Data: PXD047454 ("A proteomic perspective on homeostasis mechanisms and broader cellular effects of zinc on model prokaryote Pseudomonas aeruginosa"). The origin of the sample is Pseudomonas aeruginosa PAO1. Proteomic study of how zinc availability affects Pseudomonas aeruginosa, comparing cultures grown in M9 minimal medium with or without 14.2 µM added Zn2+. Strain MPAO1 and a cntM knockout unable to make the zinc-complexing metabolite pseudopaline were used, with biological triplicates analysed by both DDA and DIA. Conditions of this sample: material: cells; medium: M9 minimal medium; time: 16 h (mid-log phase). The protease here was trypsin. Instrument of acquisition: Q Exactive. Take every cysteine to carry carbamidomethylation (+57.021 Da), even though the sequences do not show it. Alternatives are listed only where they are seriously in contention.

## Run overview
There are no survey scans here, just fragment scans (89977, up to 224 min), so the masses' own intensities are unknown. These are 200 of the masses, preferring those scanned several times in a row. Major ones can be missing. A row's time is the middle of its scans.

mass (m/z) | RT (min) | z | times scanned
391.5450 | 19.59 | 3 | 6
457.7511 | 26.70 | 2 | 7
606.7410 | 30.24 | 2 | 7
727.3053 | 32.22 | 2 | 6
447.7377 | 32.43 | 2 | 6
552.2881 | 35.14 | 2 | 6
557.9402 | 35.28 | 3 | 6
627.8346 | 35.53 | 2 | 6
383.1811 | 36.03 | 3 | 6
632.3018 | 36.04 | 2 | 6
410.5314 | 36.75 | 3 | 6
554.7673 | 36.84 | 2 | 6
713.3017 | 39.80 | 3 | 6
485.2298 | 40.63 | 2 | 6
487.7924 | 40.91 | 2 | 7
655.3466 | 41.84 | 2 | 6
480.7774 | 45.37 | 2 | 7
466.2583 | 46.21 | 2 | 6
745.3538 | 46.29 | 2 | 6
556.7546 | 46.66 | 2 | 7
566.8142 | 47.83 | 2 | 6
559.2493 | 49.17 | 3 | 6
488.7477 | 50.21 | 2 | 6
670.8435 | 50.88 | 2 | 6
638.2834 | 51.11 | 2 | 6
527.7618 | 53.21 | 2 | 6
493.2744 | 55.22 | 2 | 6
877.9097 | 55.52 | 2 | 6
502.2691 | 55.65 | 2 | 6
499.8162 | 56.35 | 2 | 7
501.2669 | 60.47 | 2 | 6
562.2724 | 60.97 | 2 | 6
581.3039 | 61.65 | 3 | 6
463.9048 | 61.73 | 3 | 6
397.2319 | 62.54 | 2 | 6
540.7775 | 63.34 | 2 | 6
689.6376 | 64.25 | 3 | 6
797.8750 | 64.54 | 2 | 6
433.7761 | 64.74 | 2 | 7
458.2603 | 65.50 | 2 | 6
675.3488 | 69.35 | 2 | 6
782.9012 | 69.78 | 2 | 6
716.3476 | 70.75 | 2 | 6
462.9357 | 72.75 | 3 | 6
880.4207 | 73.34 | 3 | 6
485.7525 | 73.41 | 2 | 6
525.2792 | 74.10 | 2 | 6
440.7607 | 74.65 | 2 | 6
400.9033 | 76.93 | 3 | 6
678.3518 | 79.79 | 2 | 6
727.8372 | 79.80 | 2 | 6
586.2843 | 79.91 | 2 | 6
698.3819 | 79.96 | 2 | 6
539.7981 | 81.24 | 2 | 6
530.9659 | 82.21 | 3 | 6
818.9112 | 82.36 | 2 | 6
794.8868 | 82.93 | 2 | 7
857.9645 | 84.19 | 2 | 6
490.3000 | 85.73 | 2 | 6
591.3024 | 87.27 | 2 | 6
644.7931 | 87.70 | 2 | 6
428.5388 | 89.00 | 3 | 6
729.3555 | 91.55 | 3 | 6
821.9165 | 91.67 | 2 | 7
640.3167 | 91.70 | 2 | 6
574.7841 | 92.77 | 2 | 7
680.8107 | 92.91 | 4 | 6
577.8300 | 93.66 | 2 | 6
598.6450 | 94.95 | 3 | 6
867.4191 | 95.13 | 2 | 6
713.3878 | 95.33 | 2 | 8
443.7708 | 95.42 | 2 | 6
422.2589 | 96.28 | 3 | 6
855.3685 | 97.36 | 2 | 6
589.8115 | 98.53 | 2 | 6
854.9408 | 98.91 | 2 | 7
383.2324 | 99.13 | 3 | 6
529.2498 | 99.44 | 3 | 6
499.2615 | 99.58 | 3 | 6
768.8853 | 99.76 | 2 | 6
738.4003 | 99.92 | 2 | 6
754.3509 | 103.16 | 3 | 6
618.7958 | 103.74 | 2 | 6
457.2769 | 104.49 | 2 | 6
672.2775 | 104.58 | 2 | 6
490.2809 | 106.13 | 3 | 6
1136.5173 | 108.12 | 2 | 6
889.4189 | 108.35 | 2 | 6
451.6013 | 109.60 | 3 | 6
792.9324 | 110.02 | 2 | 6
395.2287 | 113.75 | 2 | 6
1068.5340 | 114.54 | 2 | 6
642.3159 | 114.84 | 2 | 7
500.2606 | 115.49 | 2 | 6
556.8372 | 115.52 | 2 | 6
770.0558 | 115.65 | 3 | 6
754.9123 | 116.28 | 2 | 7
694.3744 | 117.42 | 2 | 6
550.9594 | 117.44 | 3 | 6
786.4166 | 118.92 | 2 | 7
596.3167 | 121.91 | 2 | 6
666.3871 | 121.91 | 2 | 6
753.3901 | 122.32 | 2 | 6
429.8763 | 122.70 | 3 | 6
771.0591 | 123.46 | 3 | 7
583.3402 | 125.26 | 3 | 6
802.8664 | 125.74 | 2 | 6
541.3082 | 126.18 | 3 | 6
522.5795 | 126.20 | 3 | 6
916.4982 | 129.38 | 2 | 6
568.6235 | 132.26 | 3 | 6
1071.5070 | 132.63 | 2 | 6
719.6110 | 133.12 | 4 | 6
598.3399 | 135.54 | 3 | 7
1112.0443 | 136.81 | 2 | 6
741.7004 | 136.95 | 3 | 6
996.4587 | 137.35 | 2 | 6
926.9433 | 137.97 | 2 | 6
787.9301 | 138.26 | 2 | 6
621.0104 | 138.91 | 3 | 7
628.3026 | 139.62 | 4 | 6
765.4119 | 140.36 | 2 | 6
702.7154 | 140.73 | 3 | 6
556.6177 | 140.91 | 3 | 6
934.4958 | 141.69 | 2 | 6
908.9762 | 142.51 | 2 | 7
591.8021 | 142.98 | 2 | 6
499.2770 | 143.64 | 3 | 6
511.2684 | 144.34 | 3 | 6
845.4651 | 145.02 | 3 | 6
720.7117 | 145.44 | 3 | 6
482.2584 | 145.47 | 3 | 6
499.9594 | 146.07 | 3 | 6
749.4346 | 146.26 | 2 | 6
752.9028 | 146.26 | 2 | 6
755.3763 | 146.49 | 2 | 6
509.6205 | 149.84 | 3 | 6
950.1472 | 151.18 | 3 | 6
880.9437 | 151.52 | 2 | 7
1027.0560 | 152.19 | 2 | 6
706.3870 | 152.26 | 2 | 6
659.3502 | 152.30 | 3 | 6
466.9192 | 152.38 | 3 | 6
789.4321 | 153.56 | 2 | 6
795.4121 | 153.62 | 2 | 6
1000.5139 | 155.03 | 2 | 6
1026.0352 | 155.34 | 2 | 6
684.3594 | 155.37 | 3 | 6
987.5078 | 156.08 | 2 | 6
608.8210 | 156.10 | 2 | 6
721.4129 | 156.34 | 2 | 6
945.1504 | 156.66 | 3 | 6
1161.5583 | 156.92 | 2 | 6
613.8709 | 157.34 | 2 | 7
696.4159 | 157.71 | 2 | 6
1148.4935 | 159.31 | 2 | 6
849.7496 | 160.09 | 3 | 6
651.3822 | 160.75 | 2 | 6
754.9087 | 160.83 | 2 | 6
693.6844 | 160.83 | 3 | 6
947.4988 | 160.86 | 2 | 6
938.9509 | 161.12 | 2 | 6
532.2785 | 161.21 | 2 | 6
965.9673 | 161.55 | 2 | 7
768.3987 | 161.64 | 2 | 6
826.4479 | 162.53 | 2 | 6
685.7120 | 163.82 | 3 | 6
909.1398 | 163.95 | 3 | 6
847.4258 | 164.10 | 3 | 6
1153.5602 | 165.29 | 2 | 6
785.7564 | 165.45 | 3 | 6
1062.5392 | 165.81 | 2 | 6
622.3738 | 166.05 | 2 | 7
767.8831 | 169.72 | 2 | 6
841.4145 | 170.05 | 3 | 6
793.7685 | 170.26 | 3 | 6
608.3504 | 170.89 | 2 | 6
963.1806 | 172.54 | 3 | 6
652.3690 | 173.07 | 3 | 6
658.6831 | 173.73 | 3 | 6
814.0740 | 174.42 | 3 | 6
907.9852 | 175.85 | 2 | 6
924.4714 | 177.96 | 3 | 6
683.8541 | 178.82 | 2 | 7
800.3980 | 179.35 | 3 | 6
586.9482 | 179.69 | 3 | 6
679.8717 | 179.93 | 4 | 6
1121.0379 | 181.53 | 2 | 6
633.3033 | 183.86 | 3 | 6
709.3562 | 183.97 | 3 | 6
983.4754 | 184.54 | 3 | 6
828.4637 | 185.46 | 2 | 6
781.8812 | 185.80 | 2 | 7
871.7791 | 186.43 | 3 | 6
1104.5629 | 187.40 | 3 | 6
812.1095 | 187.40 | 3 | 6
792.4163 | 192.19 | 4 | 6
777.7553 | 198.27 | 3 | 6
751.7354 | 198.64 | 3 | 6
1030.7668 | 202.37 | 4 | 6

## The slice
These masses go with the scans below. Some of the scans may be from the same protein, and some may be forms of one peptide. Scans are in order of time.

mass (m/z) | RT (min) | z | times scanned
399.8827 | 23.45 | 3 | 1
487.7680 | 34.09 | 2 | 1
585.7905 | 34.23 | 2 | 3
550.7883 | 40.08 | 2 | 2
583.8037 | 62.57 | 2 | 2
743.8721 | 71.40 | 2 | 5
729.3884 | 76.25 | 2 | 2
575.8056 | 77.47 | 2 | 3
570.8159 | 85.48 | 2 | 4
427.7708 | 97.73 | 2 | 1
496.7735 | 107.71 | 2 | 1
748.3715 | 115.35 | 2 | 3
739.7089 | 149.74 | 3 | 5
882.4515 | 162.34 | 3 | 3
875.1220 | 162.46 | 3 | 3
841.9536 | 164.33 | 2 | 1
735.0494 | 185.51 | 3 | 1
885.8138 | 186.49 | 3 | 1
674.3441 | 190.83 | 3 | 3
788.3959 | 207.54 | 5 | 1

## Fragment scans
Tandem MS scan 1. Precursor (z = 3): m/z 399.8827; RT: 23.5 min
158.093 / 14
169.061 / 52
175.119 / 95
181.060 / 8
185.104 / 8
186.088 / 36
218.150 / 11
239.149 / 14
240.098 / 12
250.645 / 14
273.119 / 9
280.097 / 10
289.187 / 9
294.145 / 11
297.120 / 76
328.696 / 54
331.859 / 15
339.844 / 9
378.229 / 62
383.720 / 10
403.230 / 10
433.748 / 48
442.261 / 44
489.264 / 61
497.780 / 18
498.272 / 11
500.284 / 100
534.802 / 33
Matches:
#1 EGQQVRPIDR - 0.99
Source protein: Probable Resistance-Nodulation-Cell Division (RND) efflux membrane fusion protein (PA3677, Q9HXW3)
Peak annotations:
158.093 → y1-NH3
169.061 → b2-H2O
175.119 → y1
186.088 → internal-GQ
250.645 → y4++
273.119 → y2-NH3
297.120 → b3-H2O
328.696 → y5++
378.229 → y6++
403.230 → y3
433.748 → y7-NH3++
442.261 → y7++
497.780 → y8-NH3++
500.284 → y4
534.802 → y9++

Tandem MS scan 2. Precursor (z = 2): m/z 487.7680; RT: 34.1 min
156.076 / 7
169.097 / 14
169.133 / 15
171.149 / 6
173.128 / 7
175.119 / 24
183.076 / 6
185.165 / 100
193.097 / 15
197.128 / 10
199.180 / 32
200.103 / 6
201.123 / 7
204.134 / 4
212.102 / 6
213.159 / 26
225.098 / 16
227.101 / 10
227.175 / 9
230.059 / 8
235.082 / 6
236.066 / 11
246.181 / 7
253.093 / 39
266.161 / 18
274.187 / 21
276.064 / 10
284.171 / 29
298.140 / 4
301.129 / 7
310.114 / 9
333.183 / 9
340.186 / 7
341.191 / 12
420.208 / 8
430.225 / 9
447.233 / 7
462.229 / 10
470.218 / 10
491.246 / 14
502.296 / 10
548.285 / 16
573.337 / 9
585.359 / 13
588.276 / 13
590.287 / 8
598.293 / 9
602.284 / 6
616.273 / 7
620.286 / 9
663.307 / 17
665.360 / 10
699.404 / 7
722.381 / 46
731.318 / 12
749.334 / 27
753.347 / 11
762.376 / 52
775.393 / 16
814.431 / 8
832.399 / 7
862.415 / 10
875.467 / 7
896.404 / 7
Matches:
#1 VIVDTYHK - 0.99
Source protein: NH(3)-dependent NAD(+) synthetase (nadE, Q9HUP3)
Peak annotations:
185.165 → a2
213.159 → b2
266.161 → y2-H2O
284.171 → y2
447.233 → y3
548.285 → y4
663.307 → y5
762.376 → y6
875.467 → y7

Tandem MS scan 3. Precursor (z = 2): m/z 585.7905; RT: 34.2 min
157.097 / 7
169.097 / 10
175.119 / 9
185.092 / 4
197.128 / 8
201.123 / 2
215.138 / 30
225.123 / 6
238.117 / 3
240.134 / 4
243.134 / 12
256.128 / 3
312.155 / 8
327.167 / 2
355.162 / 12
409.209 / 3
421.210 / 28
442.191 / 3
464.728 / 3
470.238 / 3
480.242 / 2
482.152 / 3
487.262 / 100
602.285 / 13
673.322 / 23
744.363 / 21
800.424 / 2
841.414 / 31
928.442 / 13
Matches:
#1 ELSPAADPQSR - 0.99
Source protein: Probable Resistance-Nodulation-Cell Division (RND) efflux membrane fusion protein (PA3677, Q9HXW3)
Peak annotations:
157.097 → internal-SP-CO
169.097 → internal-PA
175.119 → y1
185.092 → internal-SP
201.123 → internal-LS
215.138 → a2
225.123 → b2-H2O
238.117 → internal-SPA-H2O
240.134 → internal-PAA
243.134 → b2
256.128 → internal-SPA
312.155 → b3-H2O
327.167 → internal-SPAA
355.162 → internal-PAAD
409.209 → b4-H2O
421.210 → y8++
464.728 → y9++
470.238 → y4-NH3
480.242 → b5-H2O
487.262 → y4
602.285 → y5
673.322 → y6
744.363 → y7
841.414 → y8
928.442 → y9

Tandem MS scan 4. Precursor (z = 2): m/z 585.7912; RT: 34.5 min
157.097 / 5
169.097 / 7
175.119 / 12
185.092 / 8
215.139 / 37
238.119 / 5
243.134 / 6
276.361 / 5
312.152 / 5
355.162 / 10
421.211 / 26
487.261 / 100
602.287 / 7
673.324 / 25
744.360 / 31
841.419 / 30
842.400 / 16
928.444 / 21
Same precursor as scan 3 and at about the same time. Shared peaks include that scan's y1, y4, y5, y6, y7, y8, y8++ and y9.
Matches:
#1 ELSPAADPQSR - 0.99
Source protein: Probable Resistance-Nodulation-Cell Division (RND) efflux membrane fusion protein (PA3677, Q9HXW3)
Peak annotations:
157.097 → internal-SP-CO
169.097 → internal-PA
175.119 → y1
185.092 → internal-SP
215.139 → a2
243.134 → b2
312.152 → b3-H2O
355.162 → internal-PAAD
421.211 → y8++
487.261 → y4
602.287 → y5
673.324 → y6
744.360 → y7
841.419 → y8
928.444 → y9

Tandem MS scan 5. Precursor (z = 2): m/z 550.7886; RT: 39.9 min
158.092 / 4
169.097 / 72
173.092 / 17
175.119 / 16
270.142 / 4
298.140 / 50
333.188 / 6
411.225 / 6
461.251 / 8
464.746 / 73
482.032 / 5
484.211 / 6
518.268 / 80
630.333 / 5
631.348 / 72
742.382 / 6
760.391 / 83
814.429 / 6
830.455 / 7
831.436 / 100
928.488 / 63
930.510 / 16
Matches:
#1 ATPAELGQSAR - 0.99
Source protein: Probable Resistance-Nodulation-Cell Division (RND) efflux membrane fusion protein (PA3677, Q9HXW3)
Peak annotations:
158.092 → y1-NH3
169.097 → internal-PA
173.092 → b2
175.119 → y1
270.142 → b3
298.140 → internal-PAE
333.188 → y3
411.225 → internal-PAEL
461.251 → y4
464.746 → y9++
518.268 → y5
631.348 → y6
742.382 → y7-H2O
760.391 → y7
831.436 → y8
928.488 → y9

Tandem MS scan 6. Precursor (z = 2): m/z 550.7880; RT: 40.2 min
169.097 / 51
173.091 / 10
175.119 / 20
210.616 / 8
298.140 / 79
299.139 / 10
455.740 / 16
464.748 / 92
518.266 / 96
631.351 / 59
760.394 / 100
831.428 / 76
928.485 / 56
The same precursor as scan 5 and at about the same time. The peaks in common include scan 5's b2, y1, y5, y6, y7, y8, y9 and y9++.
Matches:
#1 ATPAELGQSAR - 0.99
Source protein: Probable Resistance-Nodulation-Cell Division (RND) efflux membrane fusion protein (PA3677, Q9HXW3)
Peak annotations:
169.097 → internal-PA
173.091 → b2
175.119 → y1
298.140 → internal-PAE
455.740 → y9-H2O++
464.748 → y9++
518.266 → y5
631.351 → y6
760.394 → y7
831.428 → y8
928.485 → y9

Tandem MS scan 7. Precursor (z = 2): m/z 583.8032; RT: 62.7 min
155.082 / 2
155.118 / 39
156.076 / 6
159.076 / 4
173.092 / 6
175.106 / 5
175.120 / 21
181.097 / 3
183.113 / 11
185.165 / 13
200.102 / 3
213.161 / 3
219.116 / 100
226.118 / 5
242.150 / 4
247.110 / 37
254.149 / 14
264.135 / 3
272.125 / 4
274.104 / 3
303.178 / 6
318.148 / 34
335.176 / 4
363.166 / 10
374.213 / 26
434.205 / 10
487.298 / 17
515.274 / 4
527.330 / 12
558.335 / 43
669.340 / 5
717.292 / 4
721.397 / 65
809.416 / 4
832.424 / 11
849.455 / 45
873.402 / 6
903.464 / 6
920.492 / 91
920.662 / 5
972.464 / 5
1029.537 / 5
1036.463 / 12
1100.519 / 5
Matches:
#1 M[Oxidation]VAQYAIAGAR - 0.99
Source protein: NH(3)-dependent NAD(+) synthetase (nadE, Q9HUP3)
Peak annotations:
175.120 → y1
183.113 → b2-CH4SO
200.102 → internal-AQ
219.116 → a2
242.150 → internal-IAG
247.110 → b2
254.149 → b3-CH4SO
303.178 → y3
318.148 → b3
363.166 → internal-AQY
374.213 → y4
434.205 → internal-AQYA
487.298 → y5
558.335 → y6
721.397 → y7
832.424 → y8-NH3
849.455 → y8
903.464 → y9-NH3
920.492 → y9

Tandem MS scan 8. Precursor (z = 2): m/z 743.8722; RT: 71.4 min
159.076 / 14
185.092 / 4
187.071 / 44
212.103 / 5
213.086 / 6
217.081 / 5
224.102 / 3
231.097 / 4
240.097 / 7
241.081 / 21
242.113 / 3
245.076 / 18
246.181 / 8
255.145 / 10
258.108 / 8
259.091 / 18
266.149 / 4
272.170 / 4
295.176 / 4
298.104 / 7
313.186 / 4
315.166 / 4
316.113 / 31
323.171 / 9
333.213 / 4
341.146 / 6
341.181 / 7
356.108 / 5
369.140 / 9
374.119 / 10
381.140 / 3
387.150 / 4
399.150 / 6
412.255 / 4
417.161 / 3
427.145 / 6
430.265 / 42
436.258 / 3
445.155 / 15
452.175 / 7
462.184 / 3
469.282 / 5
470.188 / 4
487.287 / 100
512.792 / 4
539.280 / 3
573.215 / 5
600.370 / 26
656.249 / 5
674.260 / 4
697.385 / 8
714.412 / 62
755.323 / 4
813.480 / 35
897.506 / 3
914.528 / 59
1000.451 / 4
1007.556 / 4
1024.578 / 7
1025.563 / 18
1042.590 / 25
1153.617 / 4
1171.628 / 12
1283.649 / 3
Matches:
#1 ADEEQTVNIGPSVK - 0.99
Source protein: NH(3)-dependent NAD(+) synthetase (nadE, Q9HUP3)
Peak annotations:
159.076 → a2
185.092 → internal-PS
187.071 → b2
217.081 → internal-DE-CO
224.102 → internal-GPS-H2O
231.097 → internal-EE-CO
240.097 → internal-EQ-H2O
241.081 → internal-EE-H2O
242.113 → internal-GPS
245.076 → internal-DE
246.181 → y2
258.108 → internal-EQ
259.091 → internal-EE
298.104 → b3-H2O
315.166 → internal-TVN
316.113 → b3
333.213 → y3
341.181 → internal-GPSV
356.108 → internal-DEE-H2O
369.140 → internal-EEQ-H2O
374.119 → internal-DEE
387.150 → internal-EEQ
412.255 → y4-H2O
417.161 → a4
427.145 → b4-H2O
430.265 → y4
445.155 → b4
487.287 → y5
512.792 → y10-H2O++
573.215 → b5
600.370 → y6
656.249 → b6-H2O
674.260 → b6
697.385 → y7-NH3
714.412 → y7
755.323 → b7-H2O
813.480 → y8
897.506 → y9-NH3
914.528 → y9
1000.451 → b9
1024.578 → y10-H2O
1025.563 → y10-NH3
1042.590 → y10
1153.617 → y11-H2O
1171.628 → y11
1283.649 → y12-NH3

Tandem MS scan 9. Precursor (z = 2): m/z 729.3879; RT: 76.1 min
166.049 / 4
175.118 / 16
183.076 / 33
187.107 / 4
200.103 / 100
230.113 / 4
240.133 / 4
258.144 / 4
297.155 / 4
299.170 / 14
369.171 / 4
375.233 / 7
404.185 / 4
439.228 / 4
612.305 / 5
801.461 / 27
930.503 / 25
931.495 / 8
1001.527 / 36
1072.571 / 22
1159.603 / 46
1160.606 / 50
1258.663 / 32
Matches:
#1 AQVSAAEANLQTVR - 0.99
Source protein: Probable Resistance-Nodulation-Cell Division (RND) efflux membrane fusion protein (PA3677, Q9HXW3)
Peak annotations:
175.118 → y1
183.076 → b2-NH3
187.107 → internal-VS
200.103 → b2
230.113 → internal-QT
240.133 → internal-VSA-H2O
258.144 → internal-VSA
299.170 → b3
369.171 → b4-NH3
375.233 → y3
439.228 → b5-H2O
801.461 → y7
930.503 → y8
1001.527 → y9
1072.571 → y10
1159.603 → y11
1160.606 → y11 M+1
1258.663 → y12

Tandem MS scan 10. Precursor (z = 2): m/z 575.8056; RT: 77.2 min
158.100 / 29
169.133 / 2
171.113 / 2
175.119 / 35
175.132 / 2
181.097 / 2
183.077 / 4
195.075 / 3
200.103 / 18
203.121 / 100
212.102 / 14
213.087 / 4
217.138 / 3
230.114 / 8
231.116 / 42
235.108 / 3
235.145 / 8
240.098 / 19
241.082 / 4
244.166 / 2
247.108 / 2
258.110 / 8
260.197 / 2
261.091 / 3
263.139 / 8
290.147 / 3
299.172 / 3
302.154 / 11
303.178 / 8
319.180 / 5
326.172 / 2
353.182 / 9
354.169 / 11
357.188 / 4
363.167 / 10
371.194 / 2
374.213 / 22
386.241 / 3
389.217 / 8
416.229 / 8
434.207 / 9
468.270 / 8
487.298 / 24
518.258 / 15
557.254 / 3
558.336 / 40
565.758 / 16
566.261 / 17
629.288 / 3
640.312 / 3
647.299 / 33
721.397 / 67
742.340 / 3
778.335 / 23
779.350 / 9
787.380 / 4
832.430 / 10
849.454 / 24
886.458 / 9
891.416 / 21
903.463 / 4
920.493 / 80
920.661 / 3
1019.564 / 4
Against scan 7, the neutral mass is about 16.00 Da lighter. The peaks in common include scan 7's y1, y3, y4, y5, y6, y7, y8 and y9. Shifted by that mass: scan 7's b2 to 231.116, b3 to 302.154.
Matches:
#1 MVAQYAIAGAR - 0.99
Source protein: NH(3)-dependent NAD(+) synthetase (nadE, Q9HUP3)
Peak annotations:
171.113 → internal-VA
175.119 → y1
200.103 → internal-AQ
203.121 → a2
231.116 → b2
235.108 → internal-YA
299.172 → internal-VAQ
302.154 → b3
303.178 → y3
357.188 → y4-NH3
363.167 → internal-AQY
374.213 → y4
487.298 → y5
558.336 → y6
721.397 → y7
832.430 → y8-NH3
849.454 → y8
903.463 → y9-NH3
920.493 → y9
1019.564 → y10
Further peaks fit a co-eluting peptide: QELMEEVDR/2 at m/z 574.77, with b2 258.110, y2 290.147, b3 371.194, y4 518.258, y5 647.299, y6 778.335

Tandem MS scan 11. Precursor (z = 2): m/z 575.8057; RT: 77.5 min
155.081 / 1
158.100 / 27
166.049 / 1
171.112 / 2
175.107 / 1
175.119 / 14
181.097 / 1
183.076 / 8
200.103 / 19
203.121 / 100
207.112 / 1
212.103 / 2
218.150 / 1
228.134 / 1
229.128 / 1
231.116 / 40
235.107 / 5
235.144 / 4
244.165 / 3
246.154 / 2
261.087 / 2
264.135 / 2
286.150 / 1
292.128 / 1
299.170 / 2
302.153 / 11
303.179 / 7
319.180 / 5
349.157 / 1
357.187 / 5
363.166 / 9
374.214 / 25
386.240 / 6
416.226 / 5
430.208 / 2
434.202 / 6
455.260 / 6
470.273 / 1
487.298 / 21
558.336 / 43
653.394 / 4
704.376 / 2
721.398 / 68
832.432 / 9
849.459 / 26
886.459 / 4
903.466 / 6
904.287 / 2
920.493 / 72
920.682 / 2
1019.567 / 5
The same precursor as scan 10 and at about the same time. Shared peaks include that scan's y3, y4, y5, y6, y7, y8, y9 and y10.
Matches:
#1 MVAQYAIAGAR - 0.99
Source protein: NH(3)-dependent NAD(+) synthetase (nadE, Q9HUP3)
Peak annotations:
171.112 → internal-VA
175.119 → y1
200.103 → internal-AQ
203.121 → a2
207.112 → internal-YA-CO
229.128 → y2-NH3
231.116 → b2
235.107 → internal-YA
246.154 → y2
264.135 → internal-QY-CO
286.150 → y3-NH3
292.128 → internal-QY
299.170 → internal-VAQ
302.153 → b3
303.179 → y3
357.187 → y4-NH3
363.166 → internal-AQY
374.214 → y4
430.208 → b4
434.202 → internal-AQYA
470.273 → y5-NH3
487.298 → y5
558.336 → y6
704.376 → y7-NH3
721.398 → y7
832.432 → y8-NH3
849.459 → y8
903.466 → y9-NH3
920.493 → y9
1019.567 → y10

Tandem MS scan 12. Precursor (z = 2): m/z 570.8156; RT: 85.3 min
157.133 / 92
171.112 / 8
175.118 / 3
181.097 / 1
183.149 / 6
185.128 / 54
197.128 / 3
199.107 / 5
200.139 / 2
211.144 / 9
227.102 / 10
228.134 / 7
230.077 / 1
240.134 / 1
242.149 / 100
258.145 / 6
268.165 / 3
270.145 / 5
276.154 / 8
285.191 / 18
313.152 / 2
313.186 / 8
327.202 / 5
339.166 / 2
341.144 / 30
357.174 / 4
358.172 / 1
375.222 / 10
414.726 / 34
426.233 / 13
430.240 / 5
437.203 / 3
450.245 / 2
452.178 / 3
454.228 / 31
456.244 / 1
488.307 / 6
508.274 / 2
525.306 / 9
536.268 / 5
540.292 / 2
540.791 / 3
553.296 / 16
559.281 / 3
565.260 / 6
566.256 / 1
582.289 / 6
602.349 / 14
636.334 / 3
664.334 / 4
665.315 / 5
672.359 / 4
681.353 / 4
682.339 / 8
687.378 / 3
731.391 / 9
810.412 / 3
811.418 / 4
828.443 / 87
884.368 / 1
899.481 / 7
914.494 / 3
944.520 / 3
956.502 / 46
Matches:
#1 ALGAPENLVEK - 0.99
Source protein: NH(3)-dependent NAD(+) synthetase (nadE, Q9HUP3)
Peak annotations:
157.133 → a2
171.112 → internal-LG
185.128 → b2
199.107 → internal-PE-CO
200.139 → internal-NL-CO
227.102 → internal-PE
228.134 → internal-NL
242.149 → b3
258.145 → y2-H2O
276.154 → y2
285.191 → a4
313.186 → b4
327.202 → internal-NLV
339.166 → internal-ENL-H2O
341.144 → internal-PEN
357.174 → internal-ENL
375.222 → y3
414.726 → y7++
450.245 → y8++
454.228 → internal-PENL
456.244 → internal-ENLV
488.307 → y4
553.296 → internal-PENLV
602.349 → y5
682.339 → internal-PENLVE
731.391 → y6
811.418 → y7-NH3
828.443 → y7
899.481 → y8
956.502 → y9

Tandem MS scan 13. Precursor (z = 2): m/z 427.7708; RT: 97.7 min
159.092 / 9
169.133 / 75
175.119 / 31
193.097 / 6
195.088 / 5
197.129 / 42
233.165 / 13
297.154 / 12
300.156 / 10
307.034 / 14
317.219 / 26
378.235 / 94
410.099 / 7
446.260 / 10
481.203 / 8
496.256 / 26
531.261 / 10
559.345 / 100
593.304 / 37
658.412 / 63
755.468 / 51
Matches:
#1 VPVLEGLK - 0.99
Source protein: Probable Resistance-Nodulation-Cell Division (RND) efflux membrane fusion protein (PA3677, Q9HXW3)
Peak annotations:
169.133 → a2
197.129 → b2
300.156 → internal-LEG
317.219 → y3
378.235 → y7++
446.260 → y4
559.345 → y5
658.412 → y6
755.468 → y7

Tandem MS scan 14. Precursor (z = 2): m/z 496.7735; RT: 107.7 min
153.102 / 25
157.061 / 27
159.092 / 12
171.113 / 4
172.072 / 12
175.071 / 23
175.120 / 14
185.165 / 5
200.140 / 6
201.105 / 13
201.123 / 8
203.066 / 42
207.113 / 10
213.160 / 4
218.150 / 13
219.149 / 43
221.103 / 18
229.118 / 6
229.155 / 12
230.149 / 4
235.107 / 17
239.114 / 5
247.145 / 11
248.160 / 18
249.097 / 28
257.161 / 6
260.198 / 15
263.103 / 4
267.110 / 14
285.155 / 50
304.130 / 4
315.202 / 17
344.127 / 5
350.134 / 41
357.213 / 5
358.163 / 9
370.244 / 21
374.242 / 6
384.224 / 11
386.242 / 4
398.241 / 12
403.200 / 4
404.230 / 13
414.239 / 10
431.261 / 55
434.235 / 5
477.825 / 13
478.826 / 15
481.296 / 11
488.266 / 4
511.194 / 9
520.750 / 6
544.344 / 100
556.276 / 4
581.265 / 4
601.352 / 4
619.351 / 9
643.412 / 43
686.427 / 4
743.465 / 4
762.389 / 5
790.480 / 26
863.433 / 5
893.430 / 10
Matches:
#1 SDFVIGNIK - 0.99
Source protein: NH(3)-dependent NAD(+) synthetase (nadE, Q9HUP3)
Peak annotations:
175.071 → a2
203.066 → b2
260.198 → y2
285.155 → internal-IGN
350.134 → b3
357.213 → y3-NH3
374.242 → y3
384.224 → internal-VIGN
398.241 → internal-IGNI
431.261 → y4
544.344 → y5
643.412 → y6
790.480 → y7

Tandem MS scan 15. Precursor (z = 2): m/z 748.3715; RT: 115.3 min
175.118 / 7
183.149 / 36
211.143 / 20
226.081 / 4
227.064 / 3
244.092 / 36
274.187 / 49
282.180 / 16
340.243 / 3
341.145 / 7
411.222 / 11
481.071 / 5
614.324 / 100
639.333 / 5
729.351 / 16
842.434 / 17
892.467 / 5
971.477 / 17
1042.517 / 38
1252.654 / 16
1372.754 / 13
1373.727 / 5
Matches:
#1 DQPLAELDPQDVR - 0.99
Source protein: Probable Resistance-Nodulation-Cell Division (RND) efflux membrane fusion protein (PA3677, Q9HXW3)
Peak annotations:
175.118 → y1
183.149 → internal-PL-CO
211.143 → internal-PL
226.081 → b2-H2O
227.064 → b2-NH3
244.092 → b2
274.187 → y2
282.180 → internal-PLA
341.145 → b3
411.222 → internal-PLAE
614.324 → y5
639.333 → internal-PLAELD
729.351 → y6
842.434 → y7
971.477 → y8
1042.517 → y9
1252.654 → y11

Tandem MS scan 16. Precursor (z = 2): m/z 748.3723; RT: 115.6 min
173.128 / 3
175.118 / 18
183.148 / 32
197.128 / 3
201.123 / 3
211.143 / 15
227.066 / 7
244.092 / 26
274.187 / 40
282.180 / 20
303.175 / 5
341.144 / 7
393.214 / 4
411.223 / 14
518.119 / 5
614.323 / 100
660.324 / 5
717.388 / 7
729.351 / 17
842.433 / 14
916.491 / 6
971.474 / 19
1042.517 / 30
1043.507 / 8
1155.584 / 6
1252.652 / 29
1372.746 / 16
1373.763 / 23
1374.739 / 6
The same precursor as scan 15 and at about the same time. Recurring here: that scan's y1, y2, y5, y6, y7, y8, y9 and y11.
Matches:
#1 DQPLAELDPQDVR - 0.99
Source protein: Probable Resistance-Nodulation-Cell Division (RND) efflux membrane fusion protein (PA3677, Q9HXW3)
Peak annotations:
175.118 → y1
183.148 → internal-PL-CO
211.143 → internal-PL
227.066 → b2-NH3
244.092 → b2
274.187 → y2
282.180 → internal-PLA
341.144 → b3
411.223 → internal-PLAE
614.323 → y5
729.351 → y6
842.433 → y7
971.474 → y8
1042.517 → y9
1252.652 → y11

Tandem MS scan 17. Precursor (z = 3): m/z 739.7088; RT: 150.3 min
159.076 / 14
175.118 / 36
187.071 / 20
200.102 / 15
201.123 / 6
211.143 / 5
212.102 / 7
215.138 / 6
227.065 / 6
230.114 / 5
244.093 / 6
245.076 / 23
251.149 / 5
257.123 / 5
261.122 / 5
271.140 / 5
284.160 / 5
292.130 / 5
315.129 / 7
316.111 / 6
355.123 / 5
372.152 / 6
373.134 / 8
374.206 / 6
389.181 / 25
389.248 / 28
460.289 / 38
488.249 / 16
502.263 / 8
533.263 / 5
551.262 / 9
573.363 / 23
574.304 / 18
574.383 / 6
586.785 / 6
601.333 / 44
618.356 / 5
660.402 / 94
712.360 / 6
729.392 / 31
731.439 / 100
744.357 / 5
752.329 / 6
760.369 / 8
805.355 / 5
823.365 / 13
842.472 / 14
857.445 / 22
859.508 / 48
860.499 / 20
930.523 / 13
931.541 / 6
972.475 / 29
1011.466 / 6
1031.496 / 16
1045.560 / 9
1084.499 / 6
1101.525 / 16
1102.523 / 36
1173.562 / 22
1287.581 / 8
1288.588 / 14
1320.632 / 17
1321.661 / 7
Matches:
#1 LPYQVQQDEADAQASLATIR - 0.99
Source protein: NH(3)-dependent NAD(+) synthetase (nadE, Q9HUP3)
Peak annotations:
159.076 → internal-AS
175.118 → y1
187.071 → internal-AD
200.102 → internal-AQ
201.123 → internal-SL
211.143 → b2
215.138 → internal-TI
227.065 → internal-DE-H2O
244.093 → internal-QD
245.076 → internal-DE
257.123 → internal-QQ
261.122 → internal-PY
271.140 → internal-AQA
292.130 → internal-YQ
315.129 → internal-DAQ
316.111 → internal-DEA
355.123 → internal-QDE-H2O
372.152 → internal-QQD
373.134 → internal-QDE
374.206 → b3
389.181 → internal-PYQ
389.248 → y3
460.289 → y4
488.249 → internal-PYQV
502.263 → b4
573.363 → y5
601.333 → b5
660.402 → y6
712.360 → b6-NH3
729.392 → b6
731.439 → y7
842.472 → y8-NH3
857.445 → b7
930.523 → y9
972.475 → b8
1045.560 → y10
1084.499 → b9-NH3
1101.525 → b9
1287.581 → b11

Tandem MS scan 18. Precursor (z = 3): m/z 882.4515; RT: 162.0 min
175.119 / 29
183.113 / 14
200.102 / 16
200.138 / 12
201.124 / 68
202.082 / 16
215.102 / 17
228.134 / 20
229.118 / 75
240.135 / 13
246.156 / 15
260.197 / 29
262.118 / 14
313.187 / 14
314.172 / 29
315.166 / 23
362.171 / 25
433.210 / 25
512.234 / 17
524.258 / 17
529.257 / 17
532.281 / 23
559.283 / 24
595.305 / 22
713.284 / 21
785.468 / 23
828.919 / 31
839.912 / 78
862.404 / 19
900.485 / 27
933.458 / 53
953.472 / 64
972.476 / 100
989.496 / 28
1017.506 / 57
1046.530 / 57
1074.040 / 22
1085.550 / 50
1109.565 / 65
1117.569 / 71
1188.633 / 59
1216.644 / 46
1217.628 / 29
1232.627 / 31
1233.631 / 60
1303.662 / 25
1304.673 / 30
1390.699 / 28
Matches:
#1 DIAQALQVQPPFQSEADVQAQIAR and a sodium ion in place of a proton (+21.982 Da), position not fixed by the fragments - 0.40
#2 other - 0.60
Source protein: NH(3)-dependent NAD(+) synthetase (nadE, Q9HUP3), if the peptide is right
Peak annotations:
175.119 → y1
201.124 → a2
229.118 → b2
246.156 → y2
313.187 → internal-IAQ
595.305 → b6-NH3
785.468 → y7
839.912 → y15++
900.485 → y8
953.472 → y17++
1017.506 → y18++
1074.040 → y19++
1109.565 → y20++

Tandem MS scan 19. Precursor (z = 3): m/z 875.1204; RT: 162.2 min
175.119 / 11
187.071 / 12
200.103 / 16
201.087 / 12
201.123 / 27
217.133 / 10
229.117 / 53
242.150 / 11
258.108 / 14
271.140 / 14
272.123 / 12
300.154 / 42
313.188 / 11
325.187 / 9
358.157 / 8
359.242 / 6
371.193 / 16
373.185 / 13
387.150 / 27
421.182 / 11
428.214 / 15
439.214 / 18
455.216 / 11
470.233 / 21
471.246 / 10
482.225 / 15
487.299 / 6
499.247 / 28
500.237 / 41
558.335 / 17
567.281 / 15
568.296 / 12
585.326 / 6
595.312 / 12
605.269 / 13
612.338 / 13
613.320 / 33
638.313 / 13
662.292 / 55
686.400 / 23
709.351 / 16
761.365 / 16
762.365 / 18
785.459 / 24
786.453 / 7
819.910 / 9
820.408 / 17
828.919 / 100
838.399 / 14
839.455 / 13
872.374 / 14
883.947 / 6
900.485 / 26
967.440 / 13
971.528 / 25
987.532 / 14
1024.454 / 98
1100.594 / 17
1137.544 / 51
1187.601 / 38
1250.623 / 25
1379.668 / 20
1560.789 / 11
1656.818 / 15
Matches:
#1 DIAQALQVQPPFQSEADVQAQIAR - 0.99
Source protein: NH(3)-dependent NAD(+) synthetase (nadE, Q9HUP3)
Peak annotations:
175.119 → y1
187.071 → internal-AD
200.103 → internal-AQ
201.087 → internal-EA
201.123 → a2
229.117 → b2
242.150 → internal-LQ
271.140 → internal-AQA
300.154 → b3
313.188 → internal-IAQ
325.187 → internal-VQP
359.242 → y3
373.185 → internal-PFQ
428.214 → b4
482.225 → b5-NH3
487.299 → y4
499.247 → b5
558.335 → y5
595.312 → b6-NH3
612.338 → b6
686.400 → y6
785.459 → y7
819.910 → y15-H2O++
820.408 → y15-NH3++
828.919 → y15++
839.455 → b8
883.947 → y16-H2O++
900.485 → y8
971.528 → y9
1187.601 → y11
1656.818 → y15
Further peaks fit a co-eluting peptide: IDSGEFLILVGPSGCGK/2 at m/z 874.95, with y6 605.269, y7 662.292, y8 761.365, b7 762.365, y10 987.532

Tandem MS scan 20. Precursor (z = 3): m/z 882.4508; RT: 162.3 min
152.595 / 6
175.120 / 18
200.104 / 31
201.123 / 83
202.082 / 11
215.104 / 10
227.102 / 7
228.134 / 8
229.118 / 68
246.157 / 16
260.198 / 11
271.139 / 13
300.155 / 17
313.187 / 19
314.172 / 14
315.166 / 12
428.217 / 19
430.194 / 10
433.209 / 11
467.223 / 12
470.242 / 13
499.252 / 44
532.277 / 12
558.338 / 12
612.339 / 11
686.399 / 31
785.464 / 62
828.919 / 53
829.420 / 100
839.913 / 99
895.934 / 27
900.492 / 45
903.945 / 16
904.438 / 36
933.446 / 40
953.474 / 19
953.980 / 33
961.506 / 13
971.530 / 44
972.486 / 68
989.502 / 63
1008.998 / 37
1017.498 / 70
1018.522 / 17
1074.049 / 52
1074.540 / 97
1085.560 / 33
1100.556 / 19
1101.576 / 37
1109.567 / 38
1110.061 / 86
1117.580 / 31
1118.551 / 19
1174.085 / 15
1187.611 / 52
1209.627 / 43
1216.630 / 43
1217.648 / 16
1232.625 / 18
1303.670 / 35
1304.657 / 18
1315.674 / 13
Matches: no confident match

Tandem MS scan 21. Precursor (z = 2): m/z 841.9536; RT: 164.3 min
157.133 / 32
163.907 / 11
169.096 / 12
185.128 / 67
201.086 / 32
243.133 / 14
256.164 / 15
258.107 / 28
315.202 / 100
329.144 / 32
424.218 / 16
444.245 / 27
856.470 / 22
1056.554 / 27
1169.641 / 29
Matches:
#1 ALAEQLEALEGLEPAK isolated at M+1 - 0.90
Source protein: NH(3)-dependent NAD(+) synthetase (nadE, Q9HUP3)
Peak annotations:
157.133 → a2
169.096 → internal-PA
185.128 → b2
201.086 → internal-AE
243.133 → internal-LE
256.164 → b3
258.107 → internal-EQ
315.202 → y3
329.144 → internal-AEQ
444.245 → y4
856.470 → y8
1056.554 → y10
1169.641 → y11

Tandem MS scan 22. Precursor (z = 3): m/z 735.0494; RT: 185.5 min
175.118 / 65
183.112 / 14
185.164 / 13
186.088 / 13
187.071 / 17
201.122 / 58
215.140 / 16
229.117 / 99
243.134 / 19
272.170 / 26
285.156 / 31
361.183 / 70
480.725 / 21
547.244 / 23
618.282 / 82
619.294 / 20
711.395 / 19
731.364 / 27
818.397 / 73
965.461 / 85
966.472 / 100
Matches:
#1 VEVGQVVAAGQTVFSLAADGER - 0.90
Source protein: Probable Resistance-Nodulation-Cell Division (RND) efflux membrane fusion protein (PA3677, Q9HXW3)
Peak annotations:
175.118 → y1
186.088 → internal-GQ
187.071 → internal-AD
201.122 → a2
229.117 → b2
285.156 → internal-VGQ
361.183 → y3
547.244 → y5
618.282 → y6
711.395 → b7
731.364 → y7
818.397 → y8
965.461 → y9
966.472 → y9 M+1

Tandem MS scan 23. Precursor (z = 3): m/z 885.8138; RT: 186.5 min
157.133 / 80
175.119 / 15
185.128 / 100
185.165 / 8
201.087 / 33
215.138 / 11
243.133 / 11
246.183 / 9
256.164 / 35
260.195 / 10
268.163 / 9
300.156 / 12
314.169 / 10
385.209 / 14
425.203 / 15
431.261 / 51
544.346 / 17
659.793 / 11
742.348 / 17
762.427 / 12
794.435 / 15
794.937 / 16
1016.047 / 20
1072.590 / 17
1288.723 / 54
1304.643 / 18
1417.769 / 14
Compared with scan 14, the neutral mass is about 1662.89 Da heavier. Shared peaks include that scan's y2, y4 and y5.
Matches:
#1 ALAEQLEALEGLEPAKSDFVIGNIK - 0.90
Source protein: NH(3)-dependent NAD(+) synthetase (nadE, Q9HUP3)
Peak annotations:
157.133 → a2
185.128 → b2
201.087 → internal-AE
215.138 → internal-LE-CO
243.133 → internal-LE
256.164 → b3
260.195 → y2
300.156 → internal-LEG
314.169 → internal-LAE
385.209 → b4
431.261 → y4
544.346 → y5
794.435 → y15++
794.937 → y15++ M+1
1288.723 → y12
1417.769 → y13

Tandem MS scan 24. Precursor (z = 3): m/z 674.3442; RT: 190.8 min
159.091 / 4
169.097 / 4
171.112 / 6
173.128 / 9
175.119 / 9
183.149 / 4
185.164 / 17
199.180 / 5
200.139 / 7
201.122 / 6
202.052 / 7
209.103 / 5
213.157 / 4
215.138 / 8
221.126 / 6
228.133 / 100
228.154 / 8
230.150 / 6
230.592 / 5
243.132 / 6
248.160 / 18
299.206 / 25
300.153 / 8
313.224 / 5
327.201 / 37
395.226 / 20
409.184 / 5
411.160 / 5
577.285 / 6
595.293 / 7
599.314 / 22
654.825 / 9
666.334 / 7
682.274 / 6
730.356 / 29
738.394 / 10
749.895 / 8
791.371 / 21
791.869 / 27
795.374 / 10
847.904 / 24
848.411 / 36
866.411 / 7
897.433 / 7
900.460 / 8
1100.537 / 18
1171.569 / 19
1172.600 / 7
Matches:
#1 GGLVIGTDHAAEAVMGFFTK - 0.99
Source protein: NH(3)-dependent NAD(+) synthetase (nadE, Q9HUP3)
Peak annotations:
171.112 → internal-GL
185.164 → internal-LV-CO
200.139 → a3
209.103 → internal-HA
213.157 → internal-LV
228.133 → b3
230.150 → y2-H2O
248.160 → y2
299.206 → a4
300.153 → internal-EAV
327.201 → b4
395.226 → y3
411.160 → internal-GTDH
577.285 → y11-H2O++
599.314 → y5
654.825 → y12++
730.356 → y6
791.371 → y15++
791.869 → y15++ M+1
847.904 → y16++
848.411 → y16++ M+1
897.433 → y17++
900.460 → y8
1100.537 → y10
1171.569 → y11

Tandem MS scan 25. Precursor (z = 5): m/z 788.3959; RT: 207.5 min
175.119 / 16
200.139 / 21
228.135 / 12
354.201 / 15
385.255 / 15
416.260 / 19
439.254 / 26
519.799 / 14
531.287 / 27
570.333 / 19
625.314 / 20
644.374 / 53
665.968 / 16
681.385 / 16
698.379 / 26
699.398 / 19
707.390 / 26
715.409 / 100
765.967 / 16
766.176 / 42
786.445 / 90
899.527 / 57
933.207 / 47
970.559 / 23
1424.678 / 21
Matches:
#1 IPTADLEDLRPGHPDEASHGVTYAEIDAFLHGQPLR - 0.60
#2 other - 0.40
Source protein: NH(3)-dependent NAD(+) synthetase (nadE, Q9HUP3), if the peptide is right
Peak annotations:
175.119 → y1
354.201 → y6++
385.255 → y3
519.799 → y9++
570.333 → y5
698.379 → y12++
707.390 → y6
Further peaks fit a co-eluting peptide: QVILGSTPLLDADAALAALDAAVR/3 at m/z 788.77, with b2 228.135, y4 416.260, y5 531.287, y6 644.374, b7 699.398, y7 715.409, y8 786.445, y9 899.527

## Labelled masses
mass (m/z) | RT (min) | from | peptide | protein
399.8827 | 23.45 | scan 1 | EGQQVRPIDR | Probable Resistance-Nodulation-Cell Division (RND) efflux membrane fusion protein (Q9HXW3)
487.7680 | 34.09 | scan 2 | VIVDTYHK | nadE
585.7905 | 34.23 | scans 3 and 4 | ELSPAADPQSR | Probable Resistance-Nodulation-Cell Division (RND) efflux membrane fusion protein (Q9HXW3)
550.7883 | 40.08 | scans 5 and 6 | ATPAELGQSAR | Probable Resistance-Nodulation-Cell Division (RND) efflux membrane fusion protein (Q9HXW3)
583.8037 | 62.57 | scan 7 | M[Oxidation]VAQYAIAGAR | nadE
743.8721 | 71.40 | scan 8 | ADEEQTVNIGPSVK | nadE
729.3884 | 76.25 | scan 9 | AQVSAAEANLQTVR | Probable Resistance-Nodulation-Cell Division (RND) efflux membrane fusion protein (Q9HXW3)
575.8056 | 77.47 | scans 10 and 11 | MVAQYAIAGAR | nadE
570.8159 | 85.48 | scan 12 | ALGAPENLVEK | nadE
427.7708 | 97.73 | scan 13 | VPVLEGLK | Probable Resistance-Nodulation-Cell Division (RND) efflux membrane fusion protein (Q9HXW3)
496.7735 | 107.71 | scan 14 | SDFVIGNIK | nadE
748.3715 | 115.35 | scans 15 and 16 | DQPLAELDPQDVR | Probable Resistance-Nodulation-Cell Division (RND) efflux membrane fusion protein (Q9HXW3)
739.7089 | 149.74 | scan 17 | LPYQVQQDEADAQASLATIR | nadE
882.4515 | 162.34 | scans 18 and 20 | DIAQALQVQPPFQSEADVQAQIAR + a sodium ion in place of a proton (+21.982 Da) (site open) (only a guess) | nadE, if the peptide is right
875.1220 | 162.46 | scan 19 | DIAQALQVQPPFQSEADVQAQIAR | nadE
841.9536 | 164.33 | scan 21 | ALAEQLEALEGLEPAK isolated at M+1 | nadE
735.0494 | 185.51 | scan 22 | VEVGQVVAAGQTVFSLAADGER | Probable Resistance-Nodulation-Cell Division (RND) efflux membrane fusion protein (Q9HXW3)
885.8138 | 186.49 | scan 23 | ALAEQLEALEGLEPAKSDFVIGNIK | nadE
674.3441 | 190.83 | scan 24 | GGLVIGTDHAAEAVMGFFTK | nadE
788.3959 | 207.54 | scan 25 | IPTADLEDLRPGHPDEASHGVTYAEIDAFLHGQPLR (uncertain) | nadE, if the peptide is right

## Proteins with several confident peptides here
- Scans 1, 3, 4, 5, 6, 9, 13, 15, 16 and 22: 7 peptides of Probable Resistance-Nodulation-Cell Division (RND) efflux membrane fusion protein (PA3677, Q9HXW3). These scans cover residues 83-95, 103-116, 182-203, 241-251, 263-273, 325-332 and 347-356 of its 367 residues.
- Scans 2, 7, 8, 10, 11, 12, 14, 17, 19, 21, 23 and 24: 10 peptides of NH(3)-dependent NAD(+) synthetase (nadE, Q9HUP3). These scans cover residues 7-30, 87-145, 150-180, 205-215 and 257-264 of its 275 residues. Scans 18 and 25 may belong here too.